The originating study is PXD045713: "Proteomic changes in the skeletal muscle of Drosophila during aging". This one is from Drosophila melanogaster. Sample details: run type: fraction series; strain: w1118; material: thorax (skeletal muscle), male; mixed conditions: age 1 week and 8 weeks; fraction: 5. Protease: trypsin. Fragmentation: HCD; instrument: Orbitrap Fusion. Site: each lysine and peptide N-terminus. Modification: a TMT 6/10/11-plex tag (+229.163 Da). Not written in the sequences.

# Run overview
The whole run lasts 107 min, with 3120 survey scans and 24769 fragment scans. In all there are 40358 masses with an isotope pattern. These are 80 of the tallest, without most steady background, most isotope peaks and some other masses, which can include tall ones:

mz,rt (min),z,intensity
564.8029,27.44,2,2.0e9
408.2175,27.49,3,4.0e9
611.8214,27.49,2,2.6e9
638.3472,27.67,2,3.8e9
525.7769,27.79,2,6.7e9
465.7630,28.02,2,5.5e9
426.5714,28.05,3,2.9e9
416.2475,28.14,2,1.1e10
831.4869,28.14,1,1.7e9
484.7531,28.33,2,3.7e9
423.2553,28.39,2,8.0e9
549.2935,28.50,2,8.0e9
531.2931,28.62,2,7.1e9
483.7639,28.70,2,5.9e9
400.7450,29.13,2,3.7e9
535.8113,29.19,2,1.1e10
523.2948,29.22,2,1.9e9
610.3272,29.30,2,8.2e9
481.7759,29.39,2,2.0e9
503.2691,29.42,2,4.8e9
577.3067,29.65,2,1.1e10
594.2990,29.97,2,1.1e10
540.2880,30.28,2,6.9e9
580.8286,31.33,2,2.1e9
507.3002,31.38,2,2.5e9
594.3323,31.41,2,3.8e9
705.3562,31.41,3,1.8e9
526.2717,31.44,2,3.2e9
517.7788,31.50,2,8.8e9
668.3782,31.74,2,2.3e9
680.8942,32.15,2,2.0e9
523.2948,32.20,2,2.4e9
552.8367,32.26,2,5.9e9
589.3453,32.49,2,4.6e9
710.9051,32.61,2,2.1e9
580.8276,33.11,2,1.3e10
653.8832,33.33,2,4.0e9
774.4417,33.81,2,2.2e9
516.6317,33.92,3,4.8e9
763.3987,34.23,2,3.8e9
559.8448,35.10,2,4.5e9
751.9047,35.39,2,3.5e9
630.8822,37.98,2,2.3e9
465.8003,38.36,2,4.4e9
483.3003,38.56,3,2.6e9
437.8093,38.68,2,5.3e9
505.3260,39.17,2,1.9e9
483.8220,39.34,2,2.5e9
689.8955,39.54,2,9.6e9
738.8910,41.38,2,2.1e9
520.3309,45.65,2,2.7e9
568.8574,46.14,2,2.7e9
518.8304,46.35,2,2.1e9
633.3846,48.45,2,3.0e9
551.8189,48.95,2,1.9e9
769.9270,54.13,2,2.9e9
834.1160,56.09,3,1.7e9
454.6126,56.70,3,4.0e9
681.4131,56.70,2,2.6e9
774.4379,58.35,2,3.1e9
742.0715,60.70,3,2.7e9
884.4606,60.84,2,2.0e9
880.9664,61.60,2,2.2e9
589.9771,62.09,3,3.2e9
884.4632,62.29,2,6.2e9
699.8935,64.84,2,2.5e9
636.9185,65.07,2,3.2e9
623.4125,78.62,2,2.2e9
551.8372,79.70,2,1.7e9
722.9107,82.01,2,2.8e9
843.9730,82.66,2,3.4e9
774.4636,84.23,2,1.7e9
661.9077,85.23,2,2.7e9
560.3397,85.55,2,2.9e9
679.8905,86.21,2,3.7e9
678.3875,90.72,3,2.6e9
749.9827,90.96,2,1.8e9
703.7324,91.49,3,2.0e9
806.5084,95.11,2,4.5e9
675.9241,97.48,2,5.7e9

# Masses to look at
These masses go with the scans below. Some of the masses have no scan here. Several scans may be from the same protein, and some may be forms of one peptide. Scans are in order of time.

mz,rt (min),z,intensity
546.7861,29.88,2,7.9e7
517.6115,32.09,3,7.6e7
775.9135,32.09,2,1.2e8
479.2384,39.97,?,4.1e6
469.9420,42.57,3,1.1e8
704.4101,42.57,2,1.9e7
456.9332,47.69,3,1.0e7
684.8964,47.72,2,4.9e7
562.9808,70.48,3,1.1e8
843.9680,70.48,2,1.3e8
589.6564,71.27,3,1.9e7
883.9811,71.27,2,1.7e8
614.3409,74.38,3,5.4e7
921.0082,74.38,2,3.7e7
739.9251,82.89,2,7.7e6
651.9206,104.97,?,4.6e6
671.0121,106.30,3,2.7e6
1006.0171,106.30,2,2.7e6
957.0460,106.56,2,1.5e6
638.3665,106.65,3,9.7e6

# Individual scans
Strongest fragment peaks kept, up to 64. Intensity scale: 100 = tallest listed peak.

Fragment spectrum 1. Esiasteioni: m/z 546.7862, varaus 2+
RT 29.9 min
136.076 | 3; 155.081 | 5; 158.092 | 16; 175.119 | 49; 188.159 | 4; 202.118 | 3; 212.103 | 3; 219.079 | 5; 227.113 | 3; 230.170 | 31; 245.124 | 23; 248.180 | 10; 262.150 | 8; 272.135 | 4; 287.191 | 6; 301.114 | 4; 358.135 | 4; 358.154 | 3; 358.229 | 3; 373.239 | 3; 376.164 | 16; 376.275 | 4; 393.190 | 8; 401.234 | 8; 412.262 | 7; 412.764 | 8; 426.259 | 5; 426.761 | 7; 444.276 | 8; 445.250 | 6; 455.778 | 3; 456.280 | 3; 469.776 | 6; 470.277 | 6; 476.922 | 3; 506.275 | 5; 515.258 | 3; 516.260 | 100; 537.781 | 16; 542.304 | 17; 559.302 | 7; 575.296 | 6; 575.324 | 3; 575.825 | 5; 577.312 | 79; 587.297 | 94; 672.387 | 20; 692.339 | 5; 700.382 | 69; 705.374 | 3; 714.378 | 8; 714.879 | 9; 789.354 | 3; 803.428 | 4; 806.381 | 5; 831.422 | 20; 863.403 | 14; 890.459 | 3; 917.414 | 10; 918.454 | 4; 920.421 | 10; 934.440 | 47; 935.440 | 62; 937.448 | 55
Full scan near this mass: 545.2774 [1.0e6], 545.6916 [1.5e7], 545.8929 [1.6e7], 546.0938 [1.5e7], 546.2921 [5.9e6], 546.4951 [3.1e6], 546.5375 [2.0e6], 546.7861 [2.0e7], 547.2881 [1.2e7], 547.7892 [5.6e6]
Putative IDs:
1) GNDAIMSR - secure, 99%
Source protein: Cytoplasmic aconitate hydratase (C7LA95)
Annotation: y1-NH3+ 158.092, y1+ 175.119, int(MS) 219.079, whole tag 230.170, y2-NH3+ 245.124, y2+ 262.150, b1+ 287.191, int(NDA) 301.114, a2+ 373.239, y3-NH3+ 376.164, y3+ 393.190, b2+ 401.234, y4+ 506.275, b3+ 516.260, precursor-H2O++ 537.781, y5-H2O+ 559.302, y5+ 577.312, b4+ 587.297, a5+ 672.387, y6+ 692.339, b5+ 700.382, y7-NH3+ 789.354, a6+ 803.428, y7+ 806.381, b6+ 831.422, a7+ 890.459, b7+ 918.454

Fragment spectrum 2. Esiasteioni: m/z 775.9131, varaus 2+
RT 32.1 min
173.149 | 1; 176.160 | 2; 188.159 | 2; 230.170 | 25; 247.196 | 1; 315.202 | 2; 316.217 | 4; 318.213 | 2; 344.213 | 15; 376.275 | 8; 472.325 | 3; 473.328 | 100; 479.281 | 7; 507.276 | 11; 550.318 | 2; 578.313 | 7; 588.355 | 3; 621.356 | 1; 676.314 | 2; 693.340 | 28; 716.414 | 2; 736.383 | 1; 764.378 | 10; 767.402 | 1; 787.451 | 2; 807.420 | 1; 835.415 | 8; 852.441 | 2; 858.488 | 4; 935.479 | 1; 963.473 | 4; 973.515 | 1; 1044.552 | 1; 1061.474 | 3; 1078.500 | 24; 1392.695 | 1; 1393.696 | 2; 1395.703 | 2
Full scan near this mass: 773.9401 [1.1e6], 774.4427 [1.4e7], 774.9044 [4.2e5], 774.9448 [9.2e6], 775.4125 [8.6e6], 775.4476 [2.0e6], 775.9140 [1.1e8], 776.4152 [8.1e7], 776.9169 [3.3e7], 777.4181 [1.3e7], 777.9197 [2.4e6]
Putative IDs:
1) NYADAAQDPK - secure, 99%
Source protein: Cytoplasmic aconitate hydratase (C7LA95)
Annotation: whole tag 230.170, a1+ 316.217, b1+ 344.213, y1+ 376.275, y2+ 473.328, a2+ 479.281, b2+ 507.276, a3+ 550.318, b3+ 578.313, y3+ 588.355, b4-NH3+ 676.314, b4+ 693.340, y4+ 716.414, a5+ 736.383, b5+ 764.378, precursor-NH3++ 767.402, y5+ 787.451, a6+ 807.420, b6+ 835.415, y6+ 858.488, a7+ 935.479, b7+ 963.473, y7+ 973.515, y8+ 1044.552, b8-NH3+ 1061.474, b8+ 1078.500

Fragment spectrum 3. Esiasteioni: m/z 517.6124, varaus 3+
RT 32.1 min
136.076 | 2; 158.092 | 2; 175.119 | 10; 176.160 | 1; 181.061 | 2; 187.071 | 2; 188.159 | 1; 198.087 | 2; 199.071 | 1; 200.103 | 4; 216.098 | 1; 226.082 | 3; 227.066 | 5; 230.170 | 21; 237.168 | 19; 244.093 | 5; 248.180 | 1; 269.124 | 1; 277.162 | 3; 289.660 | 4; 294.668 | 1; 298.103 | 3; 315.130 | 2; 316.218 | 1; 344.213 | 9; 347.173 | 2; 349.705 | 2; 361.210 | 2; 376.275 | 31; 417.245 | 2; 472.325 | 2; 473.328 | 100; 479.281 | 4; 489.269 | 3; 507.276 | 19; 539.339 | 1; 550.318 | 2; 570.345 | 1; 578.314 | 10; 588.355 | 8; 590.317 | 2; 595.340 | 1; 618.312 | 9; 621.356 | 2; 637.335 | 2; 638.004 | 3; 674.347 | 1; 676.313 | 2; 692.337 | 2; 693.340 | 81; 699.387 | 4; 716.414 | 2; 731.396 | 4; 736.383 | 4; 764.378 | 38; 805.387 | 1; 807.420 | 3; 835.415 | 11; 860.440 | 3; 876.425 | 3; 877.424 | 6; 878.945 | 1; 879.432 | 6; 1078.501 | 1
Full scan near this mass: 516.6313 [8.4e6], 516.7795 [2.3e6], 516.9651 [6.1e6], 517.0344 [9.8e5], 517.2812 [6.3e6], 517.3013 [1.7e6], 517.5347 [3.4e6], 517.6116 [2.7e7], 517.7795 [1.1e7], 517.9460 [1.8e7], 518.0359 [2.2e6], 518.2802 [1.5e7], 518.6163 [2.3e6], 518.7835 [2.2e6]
Same neutral mass as scan 2, at another charge and at about the same time. Shared peaks include that scan's b4+, b5+, b6+, b8+, y1+, y2+, y3+ and y4+.
Putative IDs:
1) NYADAAQDPK - secure, 99%
Source protein: Cytoplasmic aconitate hydratase (C7LA95)
Annotation: imm. Y 136.076, int(AD) 187.071, int(AQ) 200.103, int(QD-CO) 216.098, whole tag 230.170, y2++ 237.168, int(QD) 244.093, int(AQD) 315.130, a1+ 316.218, b1+ 344.213, y4-H2O++ 349.705, y1+ 376.275, y2+ 473.328, a2+ 479.281, b2-H2O+ 489.269, b2+ 507.276, a3+ 550.318, y3-H2O+ 570.345, b3+ 578.314, y3+ 588.355, b4-NH3+ 676.313, b4+ 693.340, y4-NH3+ 699.387, y4+ 716.414, a5+ 736.383, b5+ 764.378, a6+ 807.420, b6+ 835.415, b8+ 1078.501

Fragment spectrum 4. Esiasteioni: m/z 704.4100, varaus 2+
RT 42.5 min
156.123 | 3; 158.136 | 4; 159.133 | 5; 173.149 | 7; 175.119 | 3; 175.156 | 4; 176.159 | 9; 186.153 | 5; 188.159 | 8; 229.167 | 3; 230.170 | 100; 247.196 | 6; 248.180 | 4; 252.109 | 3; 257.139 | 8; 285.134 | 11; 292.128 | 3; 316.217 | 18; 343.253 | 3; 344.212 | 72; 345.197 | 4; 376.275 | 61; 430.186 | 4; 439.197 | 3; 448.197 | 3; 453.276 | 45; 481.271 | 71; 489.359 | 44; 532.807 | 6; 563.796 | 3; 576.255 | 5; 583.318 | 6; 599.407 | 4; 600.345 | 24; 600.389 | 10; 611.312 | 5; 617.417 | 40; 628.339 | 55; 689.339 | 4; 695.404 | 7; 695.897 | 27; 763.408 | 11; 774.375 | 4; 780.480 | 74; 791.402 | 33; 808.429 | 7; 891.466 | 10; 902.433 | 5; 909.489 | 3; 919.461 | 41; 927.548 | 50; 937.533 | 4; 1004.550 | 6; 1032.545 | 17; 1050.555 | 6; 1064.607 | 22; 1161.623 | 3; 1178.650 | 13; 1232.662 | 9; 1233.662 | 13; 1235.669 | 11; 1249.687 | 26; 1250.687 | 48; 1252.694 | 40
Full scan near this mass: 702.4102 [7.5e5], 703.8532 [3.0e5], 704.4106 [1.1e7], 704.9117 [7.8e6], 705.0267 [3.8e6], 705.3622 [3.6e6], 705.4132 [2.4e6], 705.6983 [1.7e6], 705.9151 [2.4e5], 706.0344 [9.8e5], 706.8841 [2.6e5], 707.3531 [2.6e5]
Putative IDs:
1) NHFYQLK - secure, 99%
Source protein: Carnitine O-Acetyl-Transferase, isoform A (CRAT, Q9VI16)
Annotation: whole tag 230.170, int(HF-CO) 257.139, int(HF) 285.134, int(YQ) 292.128, a1+ 316.217, b1+ 344.212, y1+ 376.275, int(FYQ) 439.197, int(HFY) 448.197, a2+ 453.276, b2+ 481.271, y2+ 489.359, y6++ 532.807, int(HFYQ) 576.255, y3-H2O+ 599.407, a3+ 600.345, y3-NH3+ 600.389, b3-NH3+ 611.312, y3+ 617.417, b3+ 628.339, precursor-H2O++ 695.404, precursor-NH3++ 695.897, a4+ 763.408, b4-NH3+ 774.375, y4+ 780.480, b4+ 791.402, a5+ 891.466, b5-NH3+ 902.433, b5+ 919.461, y5+ 927.548, a6+ 1004.550, b6+ 1032.545, y6+ 1064.607

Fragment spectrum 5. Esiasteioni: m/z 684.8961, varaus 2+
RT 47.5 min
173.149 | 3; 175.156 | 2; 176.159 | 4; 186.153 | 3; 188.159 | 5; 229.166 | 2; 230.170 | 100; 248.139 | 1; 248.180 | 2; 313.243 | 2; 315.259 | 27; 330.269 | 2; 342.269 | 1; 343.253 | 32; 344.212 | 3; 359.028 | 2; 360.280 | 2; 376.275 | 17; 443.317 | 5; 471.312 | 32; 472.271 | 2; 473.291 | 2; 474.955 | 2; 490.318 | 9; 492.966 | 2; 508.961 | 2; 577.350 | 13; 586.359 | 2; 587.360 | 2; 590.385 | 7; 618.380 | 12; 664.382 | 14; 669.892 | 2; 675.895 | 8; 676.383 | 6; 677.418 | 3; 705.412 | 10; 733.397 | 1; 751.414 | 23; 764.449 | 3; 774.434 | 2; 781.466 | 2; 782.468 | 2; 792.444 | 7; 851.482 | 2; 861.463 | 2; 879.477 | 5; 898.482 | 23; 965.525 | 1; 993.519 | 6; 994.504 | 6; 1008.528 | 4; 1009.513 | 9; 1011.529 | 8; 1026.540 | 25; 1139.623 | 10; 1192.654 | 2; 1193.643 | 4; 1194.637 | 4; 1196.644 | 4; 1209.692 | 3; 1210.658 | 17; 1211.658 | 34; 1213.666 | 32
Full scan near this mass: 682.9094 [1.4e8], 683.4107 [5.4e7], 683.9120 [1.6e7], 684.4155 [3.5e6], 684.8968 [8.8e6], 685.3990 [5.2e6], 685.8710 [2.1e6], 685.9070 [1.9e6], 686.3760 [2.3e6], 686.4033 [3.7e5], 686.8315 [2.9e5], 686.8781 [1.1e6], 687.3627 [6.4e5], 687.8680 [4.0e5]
Putative IDs:
1) IQFSSSNK - secure, 99%
Source protein: Carnitine O-Acetyl-Transferase, isoform A (CRAT, Q9VI16)
Annotation: whole tag 230.170, a1+ 315.259, b1+ 343.253, y1+ 376.275, a2+ 443.317, b2+ 471.312, y2-NH3+ 473.291, y2+ 490.318, y3+ 577.350, a3+ 590.385, b3+ 618.380, y4+ 664.382, precursor-H2O++ 675.895, precursor-NH3++ 676.383, a4+ 677.418, b4+ 705.412, y5-H2O+ 733.397, y5+ 751.414, a5+ 764.449, b5-H2O+ 774.434, b5+ 792.444, a6+ 851.482, b6-H2O+ 861.463, b6+ 879.477, y6+ 898.482, a7+ 965.525, b7+ 993.519, y7-H2O+ 1008.528, y7-NH3+ 1009.513, y7+ 1026.540

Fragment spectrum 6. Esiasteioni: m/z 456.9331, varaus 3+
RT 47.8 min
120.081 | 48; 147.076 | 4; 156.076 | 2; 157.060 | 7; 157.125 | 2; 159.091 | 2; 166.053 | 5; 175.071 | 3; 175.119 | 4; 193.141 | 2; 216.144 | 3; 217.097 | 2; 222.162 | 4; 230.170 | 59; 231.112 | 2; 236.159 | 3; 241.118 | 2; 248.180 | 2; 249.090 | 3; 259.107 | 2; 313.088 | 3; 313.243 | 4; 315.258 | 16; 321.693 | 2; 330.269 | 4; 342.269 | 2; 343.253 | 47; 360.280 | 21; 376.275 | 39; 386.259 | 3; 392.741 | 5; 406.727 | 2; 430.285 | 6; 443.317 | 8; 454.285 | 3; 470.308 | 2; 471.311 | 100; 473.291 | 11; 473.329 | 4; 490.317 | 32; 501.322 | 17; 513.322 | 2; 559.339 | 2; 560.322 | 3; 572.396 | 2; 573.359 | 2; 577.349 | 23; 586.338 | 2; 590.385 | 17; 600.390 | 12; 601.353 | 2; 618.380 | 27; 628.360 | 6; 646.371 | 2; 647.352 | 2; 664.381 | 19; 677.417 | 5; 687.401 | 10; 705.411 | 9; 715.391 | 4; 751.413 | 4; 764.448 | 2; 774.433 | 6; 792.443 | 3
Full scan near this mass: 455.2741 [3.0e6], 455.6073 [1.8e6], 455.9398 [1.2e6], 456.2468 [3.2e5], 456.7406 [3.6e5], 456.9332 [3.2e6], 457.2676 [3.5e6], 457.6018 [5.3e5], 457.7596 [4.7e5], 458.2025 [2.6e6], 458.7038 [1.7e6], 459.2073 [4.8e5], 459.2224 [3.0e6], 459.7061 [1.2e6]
The same neutral mass as scan 5, in a different charge state and at about the same time. The peaks in common include scan 5's b3+, b4+, b5+, y1+, y2+, y3+, y4+ and y5+.
Putative IDs:
1) IQFSSSNK - secure, 99%
Source protein: Carnitine O-Acetyl-Transferase, isoform A (CRAT, Q9VI16)
Annotation: imm. F 120.081, int(SS-CO) 147.076, int(SS-H2O) 157.060, int(SS) 175.071, whole tag 230.170, a1+ 315.258, b1+ 343.253, y1+ 376.275, a2+ 443.317, b2-NH3+ 454.285, b2+ 471.311, y2-NH3+ 473.291, y2+ 490.317, y3-H2O+ 559.339, y3-NH3+ 560.322, y3+ 577.349, a3+ 590.385, b3-NH3+ 601.353, b3+ 618.380, y4-H2O+ 646.371, y4-NH3+ 647.352, y4+ 664.381, a4+ 677.417, b4-H2O+ 687.401, b4+ 705.411, y5+ 751.413, a5+ 764.448, b5-H2O+ 774.433, b5+ 792.443

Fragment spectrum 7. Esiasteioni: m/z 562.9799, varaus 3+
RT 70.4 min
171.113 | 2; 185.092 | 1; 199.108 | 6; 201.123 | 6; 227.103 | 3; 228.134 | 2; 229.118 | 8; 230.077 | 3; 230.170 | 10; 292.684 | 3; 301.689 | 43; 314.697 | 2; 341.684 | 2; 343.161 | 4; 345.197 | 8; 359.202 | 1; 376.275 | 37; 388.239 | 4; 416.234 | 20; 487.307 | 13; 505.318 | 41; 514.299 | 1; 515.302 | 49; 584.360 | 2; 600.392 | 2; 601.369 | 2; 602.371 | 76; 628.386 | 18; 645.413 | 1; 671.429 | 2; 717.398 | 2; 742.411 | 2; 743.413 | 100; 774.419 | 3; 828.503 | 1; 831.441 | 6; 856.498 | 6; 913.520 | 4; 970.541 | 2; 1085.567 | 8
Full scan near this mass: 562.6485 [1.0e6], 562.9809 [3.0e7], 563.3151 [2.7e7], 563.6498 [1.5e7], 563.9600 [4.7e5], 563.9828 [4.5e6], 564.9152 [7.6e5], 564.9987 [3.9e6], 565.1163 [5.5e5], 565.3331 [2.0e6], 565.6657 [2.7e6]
Putative IDs:
1) DAVLDLGGDPEK - secure, 99%
Source protein: Cytoplasmic aconitate hydratase (C7LA95)
Annotation: int(AV) 171.113, int(PE-CO) 199.108, int(LD-CO) 201.123, int(PE) 227.103, int(LGG) 228.134, int(LD) 229.118, int(GGD) 230.077, whole tag 230.170, y3-H2O++ 292.684, y3++ 301.689, int(DLGG) 343.161, b1+ 345.197, y4++ 359.202, y1+ 376.275, a2+ 388.239, b2+ 416.234, a3+ 487.307, y2+ 505.318, b3+ 515.302, y3-H2O+ 584.360, a4+ 600.392, y3+ 602.371, b4+ 628.386, y4+ 717.398, b5+ 743.413, y5+ 774.419, a6+ 828.503, y6+ 831.441, b6+ 856.498, b7+ 913.520, b8+ 970.541, b9+ 1085.567

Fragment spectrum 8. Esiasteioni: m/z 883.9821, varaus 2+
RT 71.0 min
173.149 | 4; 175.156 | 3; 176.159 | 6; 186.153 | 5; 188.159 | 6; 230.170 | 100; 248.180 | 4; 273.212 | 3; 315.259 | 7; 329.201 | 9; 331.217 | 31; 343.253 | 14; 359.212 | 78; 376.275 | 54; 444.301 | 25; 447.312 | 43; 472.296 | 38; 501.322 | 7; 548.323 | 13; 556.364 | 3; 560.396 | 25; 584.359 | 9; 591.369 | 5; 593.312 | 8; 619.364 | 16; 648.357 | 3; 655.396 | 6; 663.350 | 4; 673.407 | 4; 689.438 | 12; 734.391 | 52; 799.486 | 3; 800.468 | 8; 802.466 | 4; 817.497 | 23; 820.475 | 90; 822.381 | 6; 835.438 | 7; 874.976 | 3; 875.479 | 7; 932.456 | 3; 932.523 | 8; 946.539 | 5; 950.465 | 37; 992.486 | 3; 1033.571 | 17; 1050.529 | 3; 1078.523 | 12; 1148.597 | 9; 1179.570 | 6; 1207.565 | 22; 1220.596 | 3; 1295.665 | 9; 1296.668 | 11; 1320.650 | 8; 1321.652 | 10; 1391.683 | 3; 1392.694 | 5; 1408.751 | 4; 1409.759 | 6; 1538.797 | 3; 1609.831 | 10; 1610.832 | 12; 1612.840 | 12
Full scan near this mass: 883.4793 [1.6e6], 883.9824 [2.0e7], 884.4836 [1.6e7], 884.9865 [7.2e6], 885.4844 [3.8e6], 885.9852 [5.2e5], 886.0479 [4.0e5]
Putative IDs:
1) EIFDTDQEIAK - secure, 99%
Source protein: GEO01805p1 (SkpB, Q7KJ69)
Annotation: whole tag 230.170, a1+ 331.217, b1+ 359.212, y1+ 376.275, a2+ 444.301, y2+ 447.312, b2+ 472.296, y3+ 560.396, a3+ 591.369, b3+ 619.364, y4+ 689.438, b4+ 734.391, y5-H2O+ 799.486, y5-NH3+ 800.468, y5+ 817.497, b5+ 835.438, precursor-H2O++ 874.976, precursor-H2O++ iso1 875.479, b6-H2O+ 932.456, y6+ 932.523, b6+ 950.465, y7+ 1033.571, a7+ 1050.529, b7+ 1078.523, y8+ 1148.597, a8+ 1179.570, b8+ 1207.565, y9+ 1295.665, y9+ iso1 1296.668, b9+ 1320.650, b9+ iso1 1321.652, b10+ 1391.683, b10+ iso1 1392.694, y10+ 1408.751, y10+ iso1 1409.759

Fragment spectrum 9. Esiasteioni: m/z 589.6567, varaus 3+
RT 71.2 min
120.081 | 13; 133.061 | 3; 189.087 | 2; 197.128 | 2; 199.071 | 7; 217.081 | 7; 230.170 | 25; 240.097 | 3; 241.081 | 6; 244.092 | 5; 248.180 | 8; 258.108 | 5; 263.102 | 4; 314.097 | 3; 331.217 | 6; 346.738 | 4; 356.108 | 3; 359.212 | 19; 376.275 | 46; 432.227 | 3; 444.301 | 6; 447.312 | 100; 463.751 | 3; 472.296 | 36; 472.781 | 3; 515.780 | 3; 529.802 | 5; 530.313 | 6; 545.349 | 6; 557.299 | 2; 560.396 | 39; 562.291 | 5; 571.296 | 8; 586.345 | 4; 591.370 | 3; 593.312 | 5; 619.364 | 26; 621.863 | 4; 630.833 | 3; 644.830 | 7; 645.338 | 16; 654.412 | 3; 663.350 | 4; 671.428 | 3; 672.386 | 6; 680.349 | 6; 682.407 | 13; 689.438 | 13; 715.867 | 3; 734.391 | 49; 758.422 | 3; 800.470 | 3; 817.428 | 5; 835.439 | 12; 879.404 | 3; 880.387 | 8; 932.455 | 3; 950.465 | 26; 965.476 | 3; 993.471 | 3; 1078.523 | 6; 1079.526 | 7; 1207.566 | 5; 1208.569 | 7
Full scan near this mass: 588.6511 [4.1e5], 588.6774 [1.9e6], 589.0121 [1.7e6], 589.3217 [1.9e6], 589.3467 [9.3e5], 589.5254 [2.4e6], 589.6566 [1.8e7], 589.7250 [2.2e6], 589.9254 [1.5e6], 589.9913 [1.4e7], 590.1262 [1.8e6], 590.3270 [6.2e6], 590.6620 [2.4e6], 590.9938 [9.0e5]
Same neutral mass as scan 8, at another charge and at about the same time. Recurring here: that scan's b5+, b6+, b7+, b8+, y1+, y2+, y3+ and y4+.
Putative IDs:
1) EIFDTDQEIAK - secure, 99%
Source protein: GEO01805p1 (SkpB, Q7KJ69)
Annotation: imm. F 120.081, int(DT-CO) 189.087, int(DT-H2O) 199.071, int(DT) 217.081, whole tag 230.170, int(QE-H2O) 240.097, int(DQ) 244.092, int(QE) 258.108, int(FD) 263.102, a1+ 331.217, b1+ 359.212, y1+ 376.275, a2+ 444.301, y2+ 447.312, b2+ 472.296, y3+ 560.396, a3+ 591.370, b3+ 619.364, y4-H2O+ 671.428, y4+ 689.438, b4+ 734.391, y5-NH3+ 800.470, b5-H2O+ 817.428, b5+ 835.439, b6-H2O+ 932.455, b6+ 950.465, b7+ 1078.523, b7+ iso1 1079.526, b8+ 1207.566, b8+ iso1 1208.569

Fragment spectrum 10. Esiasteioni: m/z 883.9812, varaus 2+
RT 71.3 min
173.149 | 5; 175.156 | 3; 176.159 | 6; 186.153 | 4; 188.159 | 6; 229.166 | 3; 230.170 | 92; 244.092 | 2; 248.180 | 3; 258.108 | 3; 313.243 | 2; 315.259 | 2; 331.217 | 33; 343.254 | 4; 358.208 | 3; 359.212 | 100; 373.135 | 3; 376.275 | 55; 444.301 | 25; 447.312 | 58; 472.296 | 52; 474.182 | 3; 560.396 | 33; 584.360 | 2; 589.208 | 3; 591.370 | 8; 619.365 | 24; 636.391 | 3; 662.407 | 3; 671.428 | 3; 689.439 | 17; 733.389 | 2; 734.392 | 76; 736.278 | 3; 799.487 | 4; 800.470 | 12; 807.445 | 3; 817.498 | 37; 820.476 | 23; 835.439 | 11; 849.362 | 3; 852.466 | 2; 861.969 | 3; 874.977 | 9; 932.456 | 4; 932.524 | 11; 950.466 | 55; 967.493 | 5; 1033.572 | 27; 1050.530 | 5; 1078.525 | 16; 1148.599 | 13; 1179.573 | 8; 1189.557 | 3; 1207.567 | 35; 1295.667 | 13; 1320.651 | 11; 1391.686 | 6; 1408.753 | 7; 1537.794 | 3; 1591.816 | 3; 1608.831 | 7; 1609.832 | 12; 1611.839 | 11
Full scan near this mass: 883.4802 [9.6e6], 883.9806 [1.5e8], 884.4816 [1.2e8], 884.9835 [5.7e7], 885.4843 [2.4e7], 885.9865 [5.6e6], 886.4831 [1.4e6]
Same neutral mass as scan 9, at another charge and at about the same time. Recurring here: that scan's b5+, b6+, b7+, b8+, y1+, y2+, y3+ and y4+.
Putative IDs:
1) EIFDTDQEIAK - secure, 99%
Source protein: GEO01805p1 (SkpB, Q7KJ69)
Annotation: whole tag 230.170, int(DQ) 244.092, int(QE) 258.108, a1+ 331.217, b1+ 359.212, int(DQE) 373.135, y1+ 376.275, a2+ 444.301, y2+ 447.312, b2+ 472.296, int(TDQE) 474.182, y3+ 560.396, a3+ 591.370, b3+ 619.365, y4-H2O+ 671.428, y4+ 689.439, b4+ 734.392, y5-H2O+ 799.487, y5-NH3+ 800.470, a5+ 807.445, y5+ 817.498, b5+ 835.439, precursor-H2O++ 874.977, b6-H2O+ 932.456, y6+ 932.524, b6+ 950.466, y7+ 1033.572, a7+ 1050.530, b7+ 1078.525, y8+ 1148.599, a8+ 1179.573, b8-H2O+ 1189.557, b8+ 1207.567, y9+ 1295.667, b9+ 1320.651, b10+ 1391.686, y10+ 1408.753

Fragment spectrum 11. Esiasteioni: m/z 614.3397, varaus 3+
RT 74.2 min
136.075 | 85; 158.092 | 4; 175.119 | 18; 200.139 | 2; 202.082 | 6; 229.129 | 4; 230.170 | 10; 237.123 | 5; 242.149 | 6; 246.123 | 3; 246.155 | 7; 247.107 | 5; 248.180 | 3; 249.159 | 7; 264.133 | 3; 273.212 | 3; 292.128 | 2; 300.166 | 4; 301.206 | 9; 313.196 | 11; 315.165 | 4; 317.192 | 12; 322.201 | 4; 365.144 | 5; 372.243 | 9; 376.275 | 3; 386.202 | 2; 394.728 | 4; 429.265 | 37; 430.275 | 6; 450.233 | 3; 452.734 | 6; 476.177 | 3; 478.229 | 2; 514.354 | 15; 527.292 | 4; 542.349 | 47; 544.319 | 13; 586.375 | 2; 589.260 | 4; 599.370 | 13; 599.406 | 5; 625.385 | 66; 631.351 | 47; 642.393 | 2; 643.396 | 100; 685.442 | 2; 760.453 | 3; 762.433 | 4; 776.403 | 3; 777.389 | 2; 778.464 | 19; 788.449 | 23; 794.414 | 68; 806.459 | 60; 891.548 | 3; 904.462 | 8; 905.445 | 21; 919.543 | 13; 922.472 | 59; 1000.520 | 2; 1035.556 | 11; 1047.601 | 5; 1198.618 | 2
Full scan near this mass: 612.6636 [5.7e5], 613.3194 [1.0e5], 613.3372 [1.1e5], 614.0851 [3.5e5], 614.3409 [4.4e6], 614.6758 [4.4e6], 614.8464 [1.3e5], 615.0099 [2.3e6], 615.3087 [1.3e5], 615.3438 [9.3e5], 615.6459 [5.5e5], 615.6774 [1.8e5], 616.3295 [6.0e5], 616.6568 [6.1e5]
Putative IDs:
1) AAGITYIQYSNIAAR - secure, 99%
Source protein: Protein stunted (sun, Q9VXN2)
Annotation: imm. Y 136.075, y1-NH3+ 158.092, y1+ 175.119, int(SN) 202.082, y2-NH3+ 229.129, whole tag 230.170, int(IQ) 242.149, y2+ 246.155, int(QY-CO) 264.133, a1+ 273.212, int(QY) 292.128, y3-NH3+ 300.166, b1+ 301.206, int(SNI) 315.165, y3+ 317.192, int(YSN) 365.144, b2+ 372.243, int(SNIA) 386.202, b3+ 429.265, y4+ 430.275, y8-H2O++ 452.734, int(YSNI) 478.229, a4+ 514.354, y5-NH3+ 527.292, b4+ 542.349, y5+ 544.319, b5-H2O+ 625.385, y6+ 631.351, b5+ 643.396, y7-H2O+ 776.403, y7-NH3+ 777.389, a6+ 778.464, b6-H2O+ 788.449, y7+ 794.414, b6+ 806.459, a7+ 891.548, y8-H2O+ 904.462, y8-NH3+ 905.445, b7+ 919.543, y8+ 922.472, y9+ 1035.556, b8+ 1047.601, y10+ 1198.618

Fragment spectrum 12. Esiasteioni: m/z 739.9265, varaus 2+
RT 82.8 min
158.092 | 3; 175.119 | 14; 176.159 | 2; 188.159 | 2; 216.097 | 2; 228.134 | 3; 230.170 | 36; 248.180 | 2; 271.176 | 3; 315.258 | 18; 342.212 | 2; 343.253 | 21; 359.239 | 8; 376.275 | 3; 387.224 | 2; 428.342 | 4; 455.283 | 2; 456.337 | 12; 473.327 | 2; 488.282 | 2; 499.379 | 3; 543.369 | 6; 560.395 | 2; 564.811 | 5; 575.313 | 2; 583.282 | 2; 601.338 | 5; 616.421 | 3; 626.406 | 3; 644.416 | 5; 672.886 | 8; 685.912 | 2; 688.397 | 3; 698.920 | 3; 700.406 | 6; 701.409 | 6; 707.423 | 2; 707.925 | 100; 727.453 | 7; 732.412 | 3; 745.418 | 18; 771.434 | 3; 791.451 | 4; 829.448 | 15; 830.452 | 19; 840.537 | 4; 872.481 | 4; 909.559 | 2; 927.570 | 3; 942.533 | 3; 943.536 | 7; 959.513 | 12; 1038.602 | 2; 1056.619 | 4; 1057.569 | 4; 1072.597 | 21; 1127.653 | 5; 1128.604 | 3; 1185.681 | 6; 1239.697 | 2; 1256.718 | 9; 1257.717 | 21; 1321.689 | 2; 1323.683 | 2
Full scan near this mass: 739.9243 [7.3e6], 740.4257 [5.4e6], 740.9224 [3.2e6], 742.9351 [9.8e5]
Putative IDs:
1) ILSTM[Oxidation]LSEAIR - secure, 99%
Source protein: Trifunctional enzyme subunit alpha, mitochondrial (Mtpalpha, Q9V397)
Annotation: y1-NH3+ 158.092, y1+ 175.119, whole tag 230.170, y2-NH3+ 271.176, a1+ 315.258, y3-NH3+ 342.212, b1+ 343.253, y3+ 359.239, a2+ 428.342, b2+ 456.337, y4+ 488.282, b3+ 543.369, y5+ 575.313, a4+ 616.421, b4-H2O+ 626.406, b4+ 644.416, y6+ 688.397, precursor-CH4SO++ 707.925, b5-CH4SO+ 727.453, y7-CH4SO+ 771.434, b5+ 791.451, b6-CH4SO+ 840.537, y8-CH4SO+ 872.481, b7-CH4SO+ 927.570, y9-CH4SO+ 959.513, y10-CH4SO+ 1072.597, b9-CH4SO+ 1127.653

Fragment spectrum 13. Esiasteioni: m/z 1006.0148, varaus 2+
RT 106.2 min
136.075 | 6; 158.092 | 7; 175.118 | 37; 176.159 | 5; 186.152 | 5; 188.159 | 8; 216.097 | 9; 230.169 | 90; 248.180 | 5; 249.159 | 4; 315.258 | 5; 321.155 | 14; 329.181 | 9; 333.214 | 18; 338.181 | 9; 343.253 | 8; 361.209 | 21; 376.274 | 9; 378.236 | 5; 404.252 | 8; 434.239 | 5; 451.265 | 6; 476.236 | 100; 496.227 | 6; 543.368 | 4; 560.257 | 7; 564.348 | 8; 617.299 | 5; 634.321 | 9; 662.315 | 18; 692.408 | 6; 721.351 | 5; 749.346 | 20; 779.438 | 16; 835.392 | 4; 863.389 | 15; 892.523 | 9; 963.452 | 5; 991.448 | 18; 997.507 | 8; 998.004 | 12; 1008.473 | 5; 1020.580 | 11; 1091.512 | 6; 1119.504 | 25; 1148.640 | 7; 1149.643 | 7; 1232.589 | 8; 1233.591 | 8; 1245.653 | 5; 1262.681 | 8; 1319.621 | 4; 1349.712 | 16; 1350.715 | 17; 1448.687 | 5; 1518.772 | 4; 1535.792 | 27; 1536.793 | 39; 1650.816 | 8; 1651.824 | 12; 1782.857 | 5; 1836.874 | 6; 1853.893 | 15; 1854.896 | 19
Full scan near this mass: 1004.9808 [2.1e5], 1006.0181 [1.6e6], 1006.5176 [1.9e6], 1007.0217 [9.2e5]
Putative IDs:
1) MDWSNQQISQLLYR - secure, 99%
Source protein: Oskyddad, isoform A (osy, Q86P18)
Annotation: imm. Y 136.075, y1-NH3+ 158.092, y1+ 175.118, int(SQ) 216.097, whole tag 230.169, y2-NH3+ 321.155, int(QIS) 329.181, a1+ 333.214, y2+ 338.181, b1+ 361.209, y3-NH3+ 434.239, y3+ 451.265, b2+ 476.236, y4+ 564.348, a3+ 634.321, b3+ 662.315, y5+ 692.408, a4+ 721.351, b4+ 749.346, y6+ 779.438, a5+ 835.392, b5+ 863.389, y7+ 892.523, a6+ 963.452, b6+ 991.448, precursor-NH3++ 997.507, precursor-NH3++ iso1 998.004, y8+ 1020.580, a7+ 1091.512, b7+ 1119.504, y9+ 1148.640, y9+ iso1 1149.643, b8+ 1232.589, b8+ iso1 1233.591, y10-NH3+ 1245.653, y10+ 1262.681, b9+ 1319.621, y11+ 1349.712, y11+ iso1 1350.715, y12-NH3+ 1518.772, y12+ 1535.792, y12+ iso1 1536.793, y13+ 1650.816, y13+ iso1 1651.824

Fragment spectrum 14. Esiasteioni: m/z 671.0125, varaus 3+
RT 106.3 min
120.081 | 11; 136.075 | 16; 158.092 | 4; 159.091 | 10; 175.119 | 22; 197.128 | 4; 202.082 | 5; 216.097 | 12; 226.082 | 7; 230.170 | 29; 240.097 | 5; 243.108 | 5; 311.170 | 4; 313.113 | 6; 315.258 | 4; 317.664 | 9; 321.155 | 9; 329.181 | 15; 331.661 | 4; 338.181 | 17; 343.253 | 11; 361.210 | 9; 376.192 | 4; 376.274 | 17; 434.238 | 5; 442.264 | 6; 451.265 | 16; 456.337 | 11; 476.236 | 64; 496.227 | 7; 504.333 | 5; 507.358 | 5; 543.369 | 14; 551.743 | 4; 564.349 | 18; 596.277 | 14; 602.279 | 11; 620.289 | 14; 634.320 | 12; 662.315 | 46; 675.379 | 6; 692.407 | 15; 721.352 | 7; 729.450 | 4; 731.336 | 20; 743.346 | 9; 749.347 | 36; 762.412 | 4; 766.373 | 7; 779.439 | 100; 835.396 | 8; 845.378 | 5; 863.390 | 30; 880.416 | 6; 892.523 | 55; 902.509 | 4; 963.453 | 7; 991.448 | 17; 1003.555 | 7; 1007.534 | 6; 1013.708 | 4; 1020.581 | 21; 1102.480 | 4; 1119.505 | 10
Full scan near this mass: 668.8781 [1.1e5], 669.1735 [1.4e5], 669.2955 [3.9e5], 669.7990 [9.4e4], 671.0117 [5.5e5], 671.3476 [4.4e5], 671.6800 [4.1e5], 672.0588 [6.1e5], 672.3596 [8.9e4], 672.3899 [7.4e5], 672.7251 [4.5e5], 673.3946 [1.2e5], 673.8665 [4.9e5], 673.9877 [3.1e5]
Same neutral mass as scan 13, in a different charge state and at about the same time. Shared peaks include that scan's y1+, y2+, y3+, y4+, y5+, y6+, y7+ and y8+.
Putative IDs:
1) MDWSNQQISQLLYR - secure, 99%
Source protein: Oskyddad, isoform A (osy, Q86P18)
Annotation: imm. Y 136.075, y1-NH3+ 158.092, imm. W 159.091, y1+ 175.119, int(SN) 202.082, int(SQ) 216.097, whole tag 230.170, int(NQ) 243.108, int(QIS-H2O) 311.170, y2-NH3+ 321.155, int(QIS) 329.181, y2+ 338.181, b1+ 361.210, y3-NH3+ 434.238, int(ISQL) 442.264, y3+ 451.265, b2+ 476.236, y4+ 564.349, a3+ 634.320, b3+ 662.315, y5-NH3+ 675.379, y5+ 692.407, a4+ 721.352, b4-H2O+ 731.336, b4+ 749.347, y6-NH3+ 762.412, y6+ 779.439, a5+ 835.396, b5-H2O+ 845.378, b5+ 863.390, y7+ 892.523, a6+ 963.453, b6+ 991.448, y8-NH3+ 1003.555, y8+ 1020.581, b7-NH3+ 1102.480, b7+ 1119.505

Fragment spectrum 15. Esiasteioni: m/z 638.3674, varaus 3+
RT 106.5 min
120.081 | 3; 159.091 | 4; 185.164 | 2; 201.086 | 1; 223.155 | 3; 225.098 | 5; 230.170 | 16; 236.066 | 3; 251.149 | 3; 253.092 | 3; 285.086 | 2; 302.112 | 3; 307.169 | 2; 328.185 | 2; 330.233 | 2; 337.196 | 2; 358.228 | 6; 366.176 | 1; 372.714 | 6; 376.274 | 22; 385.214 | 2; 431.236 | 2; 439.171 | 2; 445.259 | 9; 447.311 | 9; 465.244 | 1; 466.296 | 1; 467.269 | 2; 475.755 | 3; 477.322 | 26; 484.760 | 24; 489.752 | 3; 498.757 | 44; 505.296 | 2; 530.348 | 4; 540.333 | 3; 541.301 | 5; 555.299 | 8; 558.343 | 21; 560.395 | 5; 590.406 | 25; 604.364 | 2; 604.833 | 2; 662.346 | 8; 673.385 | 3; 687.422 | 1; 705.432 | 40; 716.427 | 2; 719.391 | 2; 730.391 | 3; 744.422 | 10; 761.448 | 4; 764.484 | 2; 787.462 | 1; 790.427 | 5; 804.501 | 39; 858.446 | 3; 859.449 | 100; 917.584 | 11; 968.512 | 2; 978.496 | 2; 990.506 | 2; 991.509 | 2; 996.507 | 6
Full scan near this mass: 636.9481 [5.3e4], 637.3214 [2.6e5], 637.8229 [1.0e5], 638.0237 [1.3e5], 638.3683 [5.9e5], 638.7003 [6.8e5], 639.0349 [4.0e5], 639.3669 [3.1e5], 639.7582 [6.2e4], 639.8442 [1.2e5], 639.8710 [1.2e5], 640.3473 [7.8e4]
Putative IDs:
1) QSIWDHLVDITK - secure, 99%
Source protein: Oskyddad, isoform A (osy, Q86P18)
Annotation: imm. W 159.091, int(HL-CO) 223.155, int(DH-CO) 225.098, whole tag 230.170, int(HL) 251.149, int(DH) 253.092, int(WD) 302.112, int(LVD) 328.185, a1+ 330.233, b1+ 358.228, int(DHL) 366.176, y1+ 376.274, int(WDH) 439.171, b2+ 445.259, int(DHLV) 465.244, y2+ 477.322, b6-H2O++ 489.752, b6++ 498.757, a3+ 530.348, b3-H2O+ 540.333, b7++ 555.299, b3+ 558.343, y3+ 590.406, b8++ 604.833, b9++ 662.346, y4-H2O+ 687.422, y4+ 705.432, a4+ 716.427, b4+ 744.422, y5+ 804.501, b5+ 859.449, y6+ 917.584, a6+ 968.512, b6-H2O+ 978.496, b6+ 996.507

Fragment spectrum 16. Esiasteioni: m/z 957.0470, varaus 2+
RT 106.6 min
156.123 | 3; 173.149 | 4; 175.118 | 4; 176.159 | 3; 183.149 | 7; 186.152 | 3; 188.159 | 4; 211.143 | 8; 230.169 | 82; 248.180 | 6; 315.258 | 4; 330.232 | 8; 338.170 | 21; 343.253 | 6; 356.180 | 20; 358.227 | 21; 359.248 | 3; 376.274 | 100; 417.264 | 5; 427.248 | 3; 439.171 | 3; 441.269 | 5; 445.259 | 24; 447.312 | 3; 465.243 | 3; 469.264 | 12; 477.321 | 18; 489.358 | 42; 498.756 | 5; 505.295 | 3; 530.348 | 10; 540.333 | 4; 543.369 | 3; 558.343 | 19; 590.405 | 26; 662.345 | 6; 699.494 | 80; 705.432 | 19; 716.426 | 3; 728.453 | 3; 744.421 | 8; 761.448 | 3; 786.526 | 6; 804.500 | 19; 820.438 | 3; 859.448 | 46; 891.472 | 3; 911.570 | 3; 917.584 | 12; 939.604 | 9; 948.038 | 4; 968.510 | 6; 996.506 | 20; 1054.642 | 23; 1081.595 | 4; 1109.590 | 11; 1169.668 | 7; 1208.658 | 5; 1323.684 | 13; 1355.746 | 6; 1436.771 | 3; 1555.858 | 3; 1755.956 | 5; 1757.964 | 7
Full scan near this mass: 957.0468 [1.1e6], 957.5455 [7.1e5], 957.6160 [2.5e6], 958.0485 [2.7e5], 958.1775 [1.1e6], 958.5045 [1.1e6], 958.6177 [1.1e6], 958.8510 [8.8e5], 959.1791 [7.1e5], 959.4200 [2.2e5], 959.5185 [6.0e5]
Same neutral mass as scan 15, at another charge and at about the same time. Recurring here: scan 15's b6++, b9++, y1+, y2+, y3+, y4+, y5+ and y6+.
Putative IDs:
1) QSIWDHLVDITK - secure, 99%
Source protein: Oskyddad, isoform A (osy, Q86P18)
Annotation: whole tag 230.169, a1+ 330.232, b1+ 358.227, y1-NH3+ 359.248, y1+ 376.274, a2+ 417.264, b2-H2O+ 427.248, int(WDH) 439.171, int(LVDI) 441.269, b2+ 445.259, int(DHLV) 465.243, y2+ 477.321, b6++ 498.756, a3+ 530.348, b3-H2O+ 540.333, b3+ 558.343, y3+ 590.405, b9++ 662.345, y4+ 705.432, a4+ 716.426, b4+ 744.421, y5+ 804.500, b5+ 859.448, y6+ 917.584, precursor-H2O++ 948.038, a6+ 968.510, b6+ 996.506, y7+ 1054.642, a7+ 1081.595, b7+ 1109.590, y8+ 1169.668, b8+ 1208.658, b9+ 1323.684, y9+ 1355.746, b10+ 1436.771, y11+ 1555.858

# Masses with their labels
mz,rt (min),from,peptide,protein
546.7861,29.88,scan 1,GNDAIMSR,Cytoplasmic aconitate hydratase (C7LA95)
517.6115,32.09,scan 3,NYADAAQDPK,Cytoplasmic aconitate hydratase (C7LA95)
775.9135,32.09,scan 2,NYADAAQDPK,Cytoplasmic aconitate hydratase (C7LA95)
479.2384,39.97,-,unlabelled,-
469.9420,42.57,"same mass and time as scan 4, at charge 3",NHFYQLK,CRAT
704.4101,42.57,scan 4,NHFYQLK,CRAT
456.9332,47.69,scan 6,IQFSSSNK,CRAT
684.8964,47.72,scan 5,IQFSSSNK,CRAT
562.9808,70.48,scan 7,DAVLDLGGDPEK,Cytoplasmic aconitate hydratase (C7LA95)
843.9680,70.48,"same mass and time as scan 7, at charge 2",DAVLDLGGDPEK,Cytoplasmic aconitate hydratase (C7LA95)
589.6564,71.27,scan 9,EIFDTDQEIAK,SkpB
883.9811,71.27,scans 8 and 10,EIFDTDQEIAK,SkpB
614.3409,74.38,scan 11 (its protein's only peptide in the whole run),AAGITYIQYSNIAAR,sun (rests on one peptide)
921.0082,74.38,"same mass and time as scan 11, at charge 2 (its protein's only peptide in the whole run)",AAGITYIQYSNIAAR,sun (rests on one peptide)
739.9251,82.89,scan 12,ILSTM[Oxidation]LSEAIR,Mtpalpha
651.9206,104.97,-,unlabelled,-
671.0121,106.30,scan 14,MDWSNQQISQLLYR,osy
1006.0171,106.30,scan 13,MDWSNQQISQLLYR,osy
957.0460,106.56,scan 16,QSIWDHLVDITK,osy
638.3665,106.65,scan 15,QSIWDHLVDITK,osy

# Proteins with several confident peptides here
- Scans 1, 2, 3 and 7: 3 peptides of Cytoplasmic aconitate hydratase (C7LA95). These scans cover residues 139-150, 387-396 and 757-764 of its 932 residues.
- Scans 4, 5 and 6: 2 peptides of Carnitine O-Acetyl-Transferase, isoform A (CRAT, Q9VI16). These scans cover residues 242-248 and 413-420 of its 662 residues.
- Scans 13, 14, 15 and 16: 2 peptides of Oskyddad, isoform A (osy, Q86P18). These scans cover residues 219-230 and 523-536 of its 777 residues.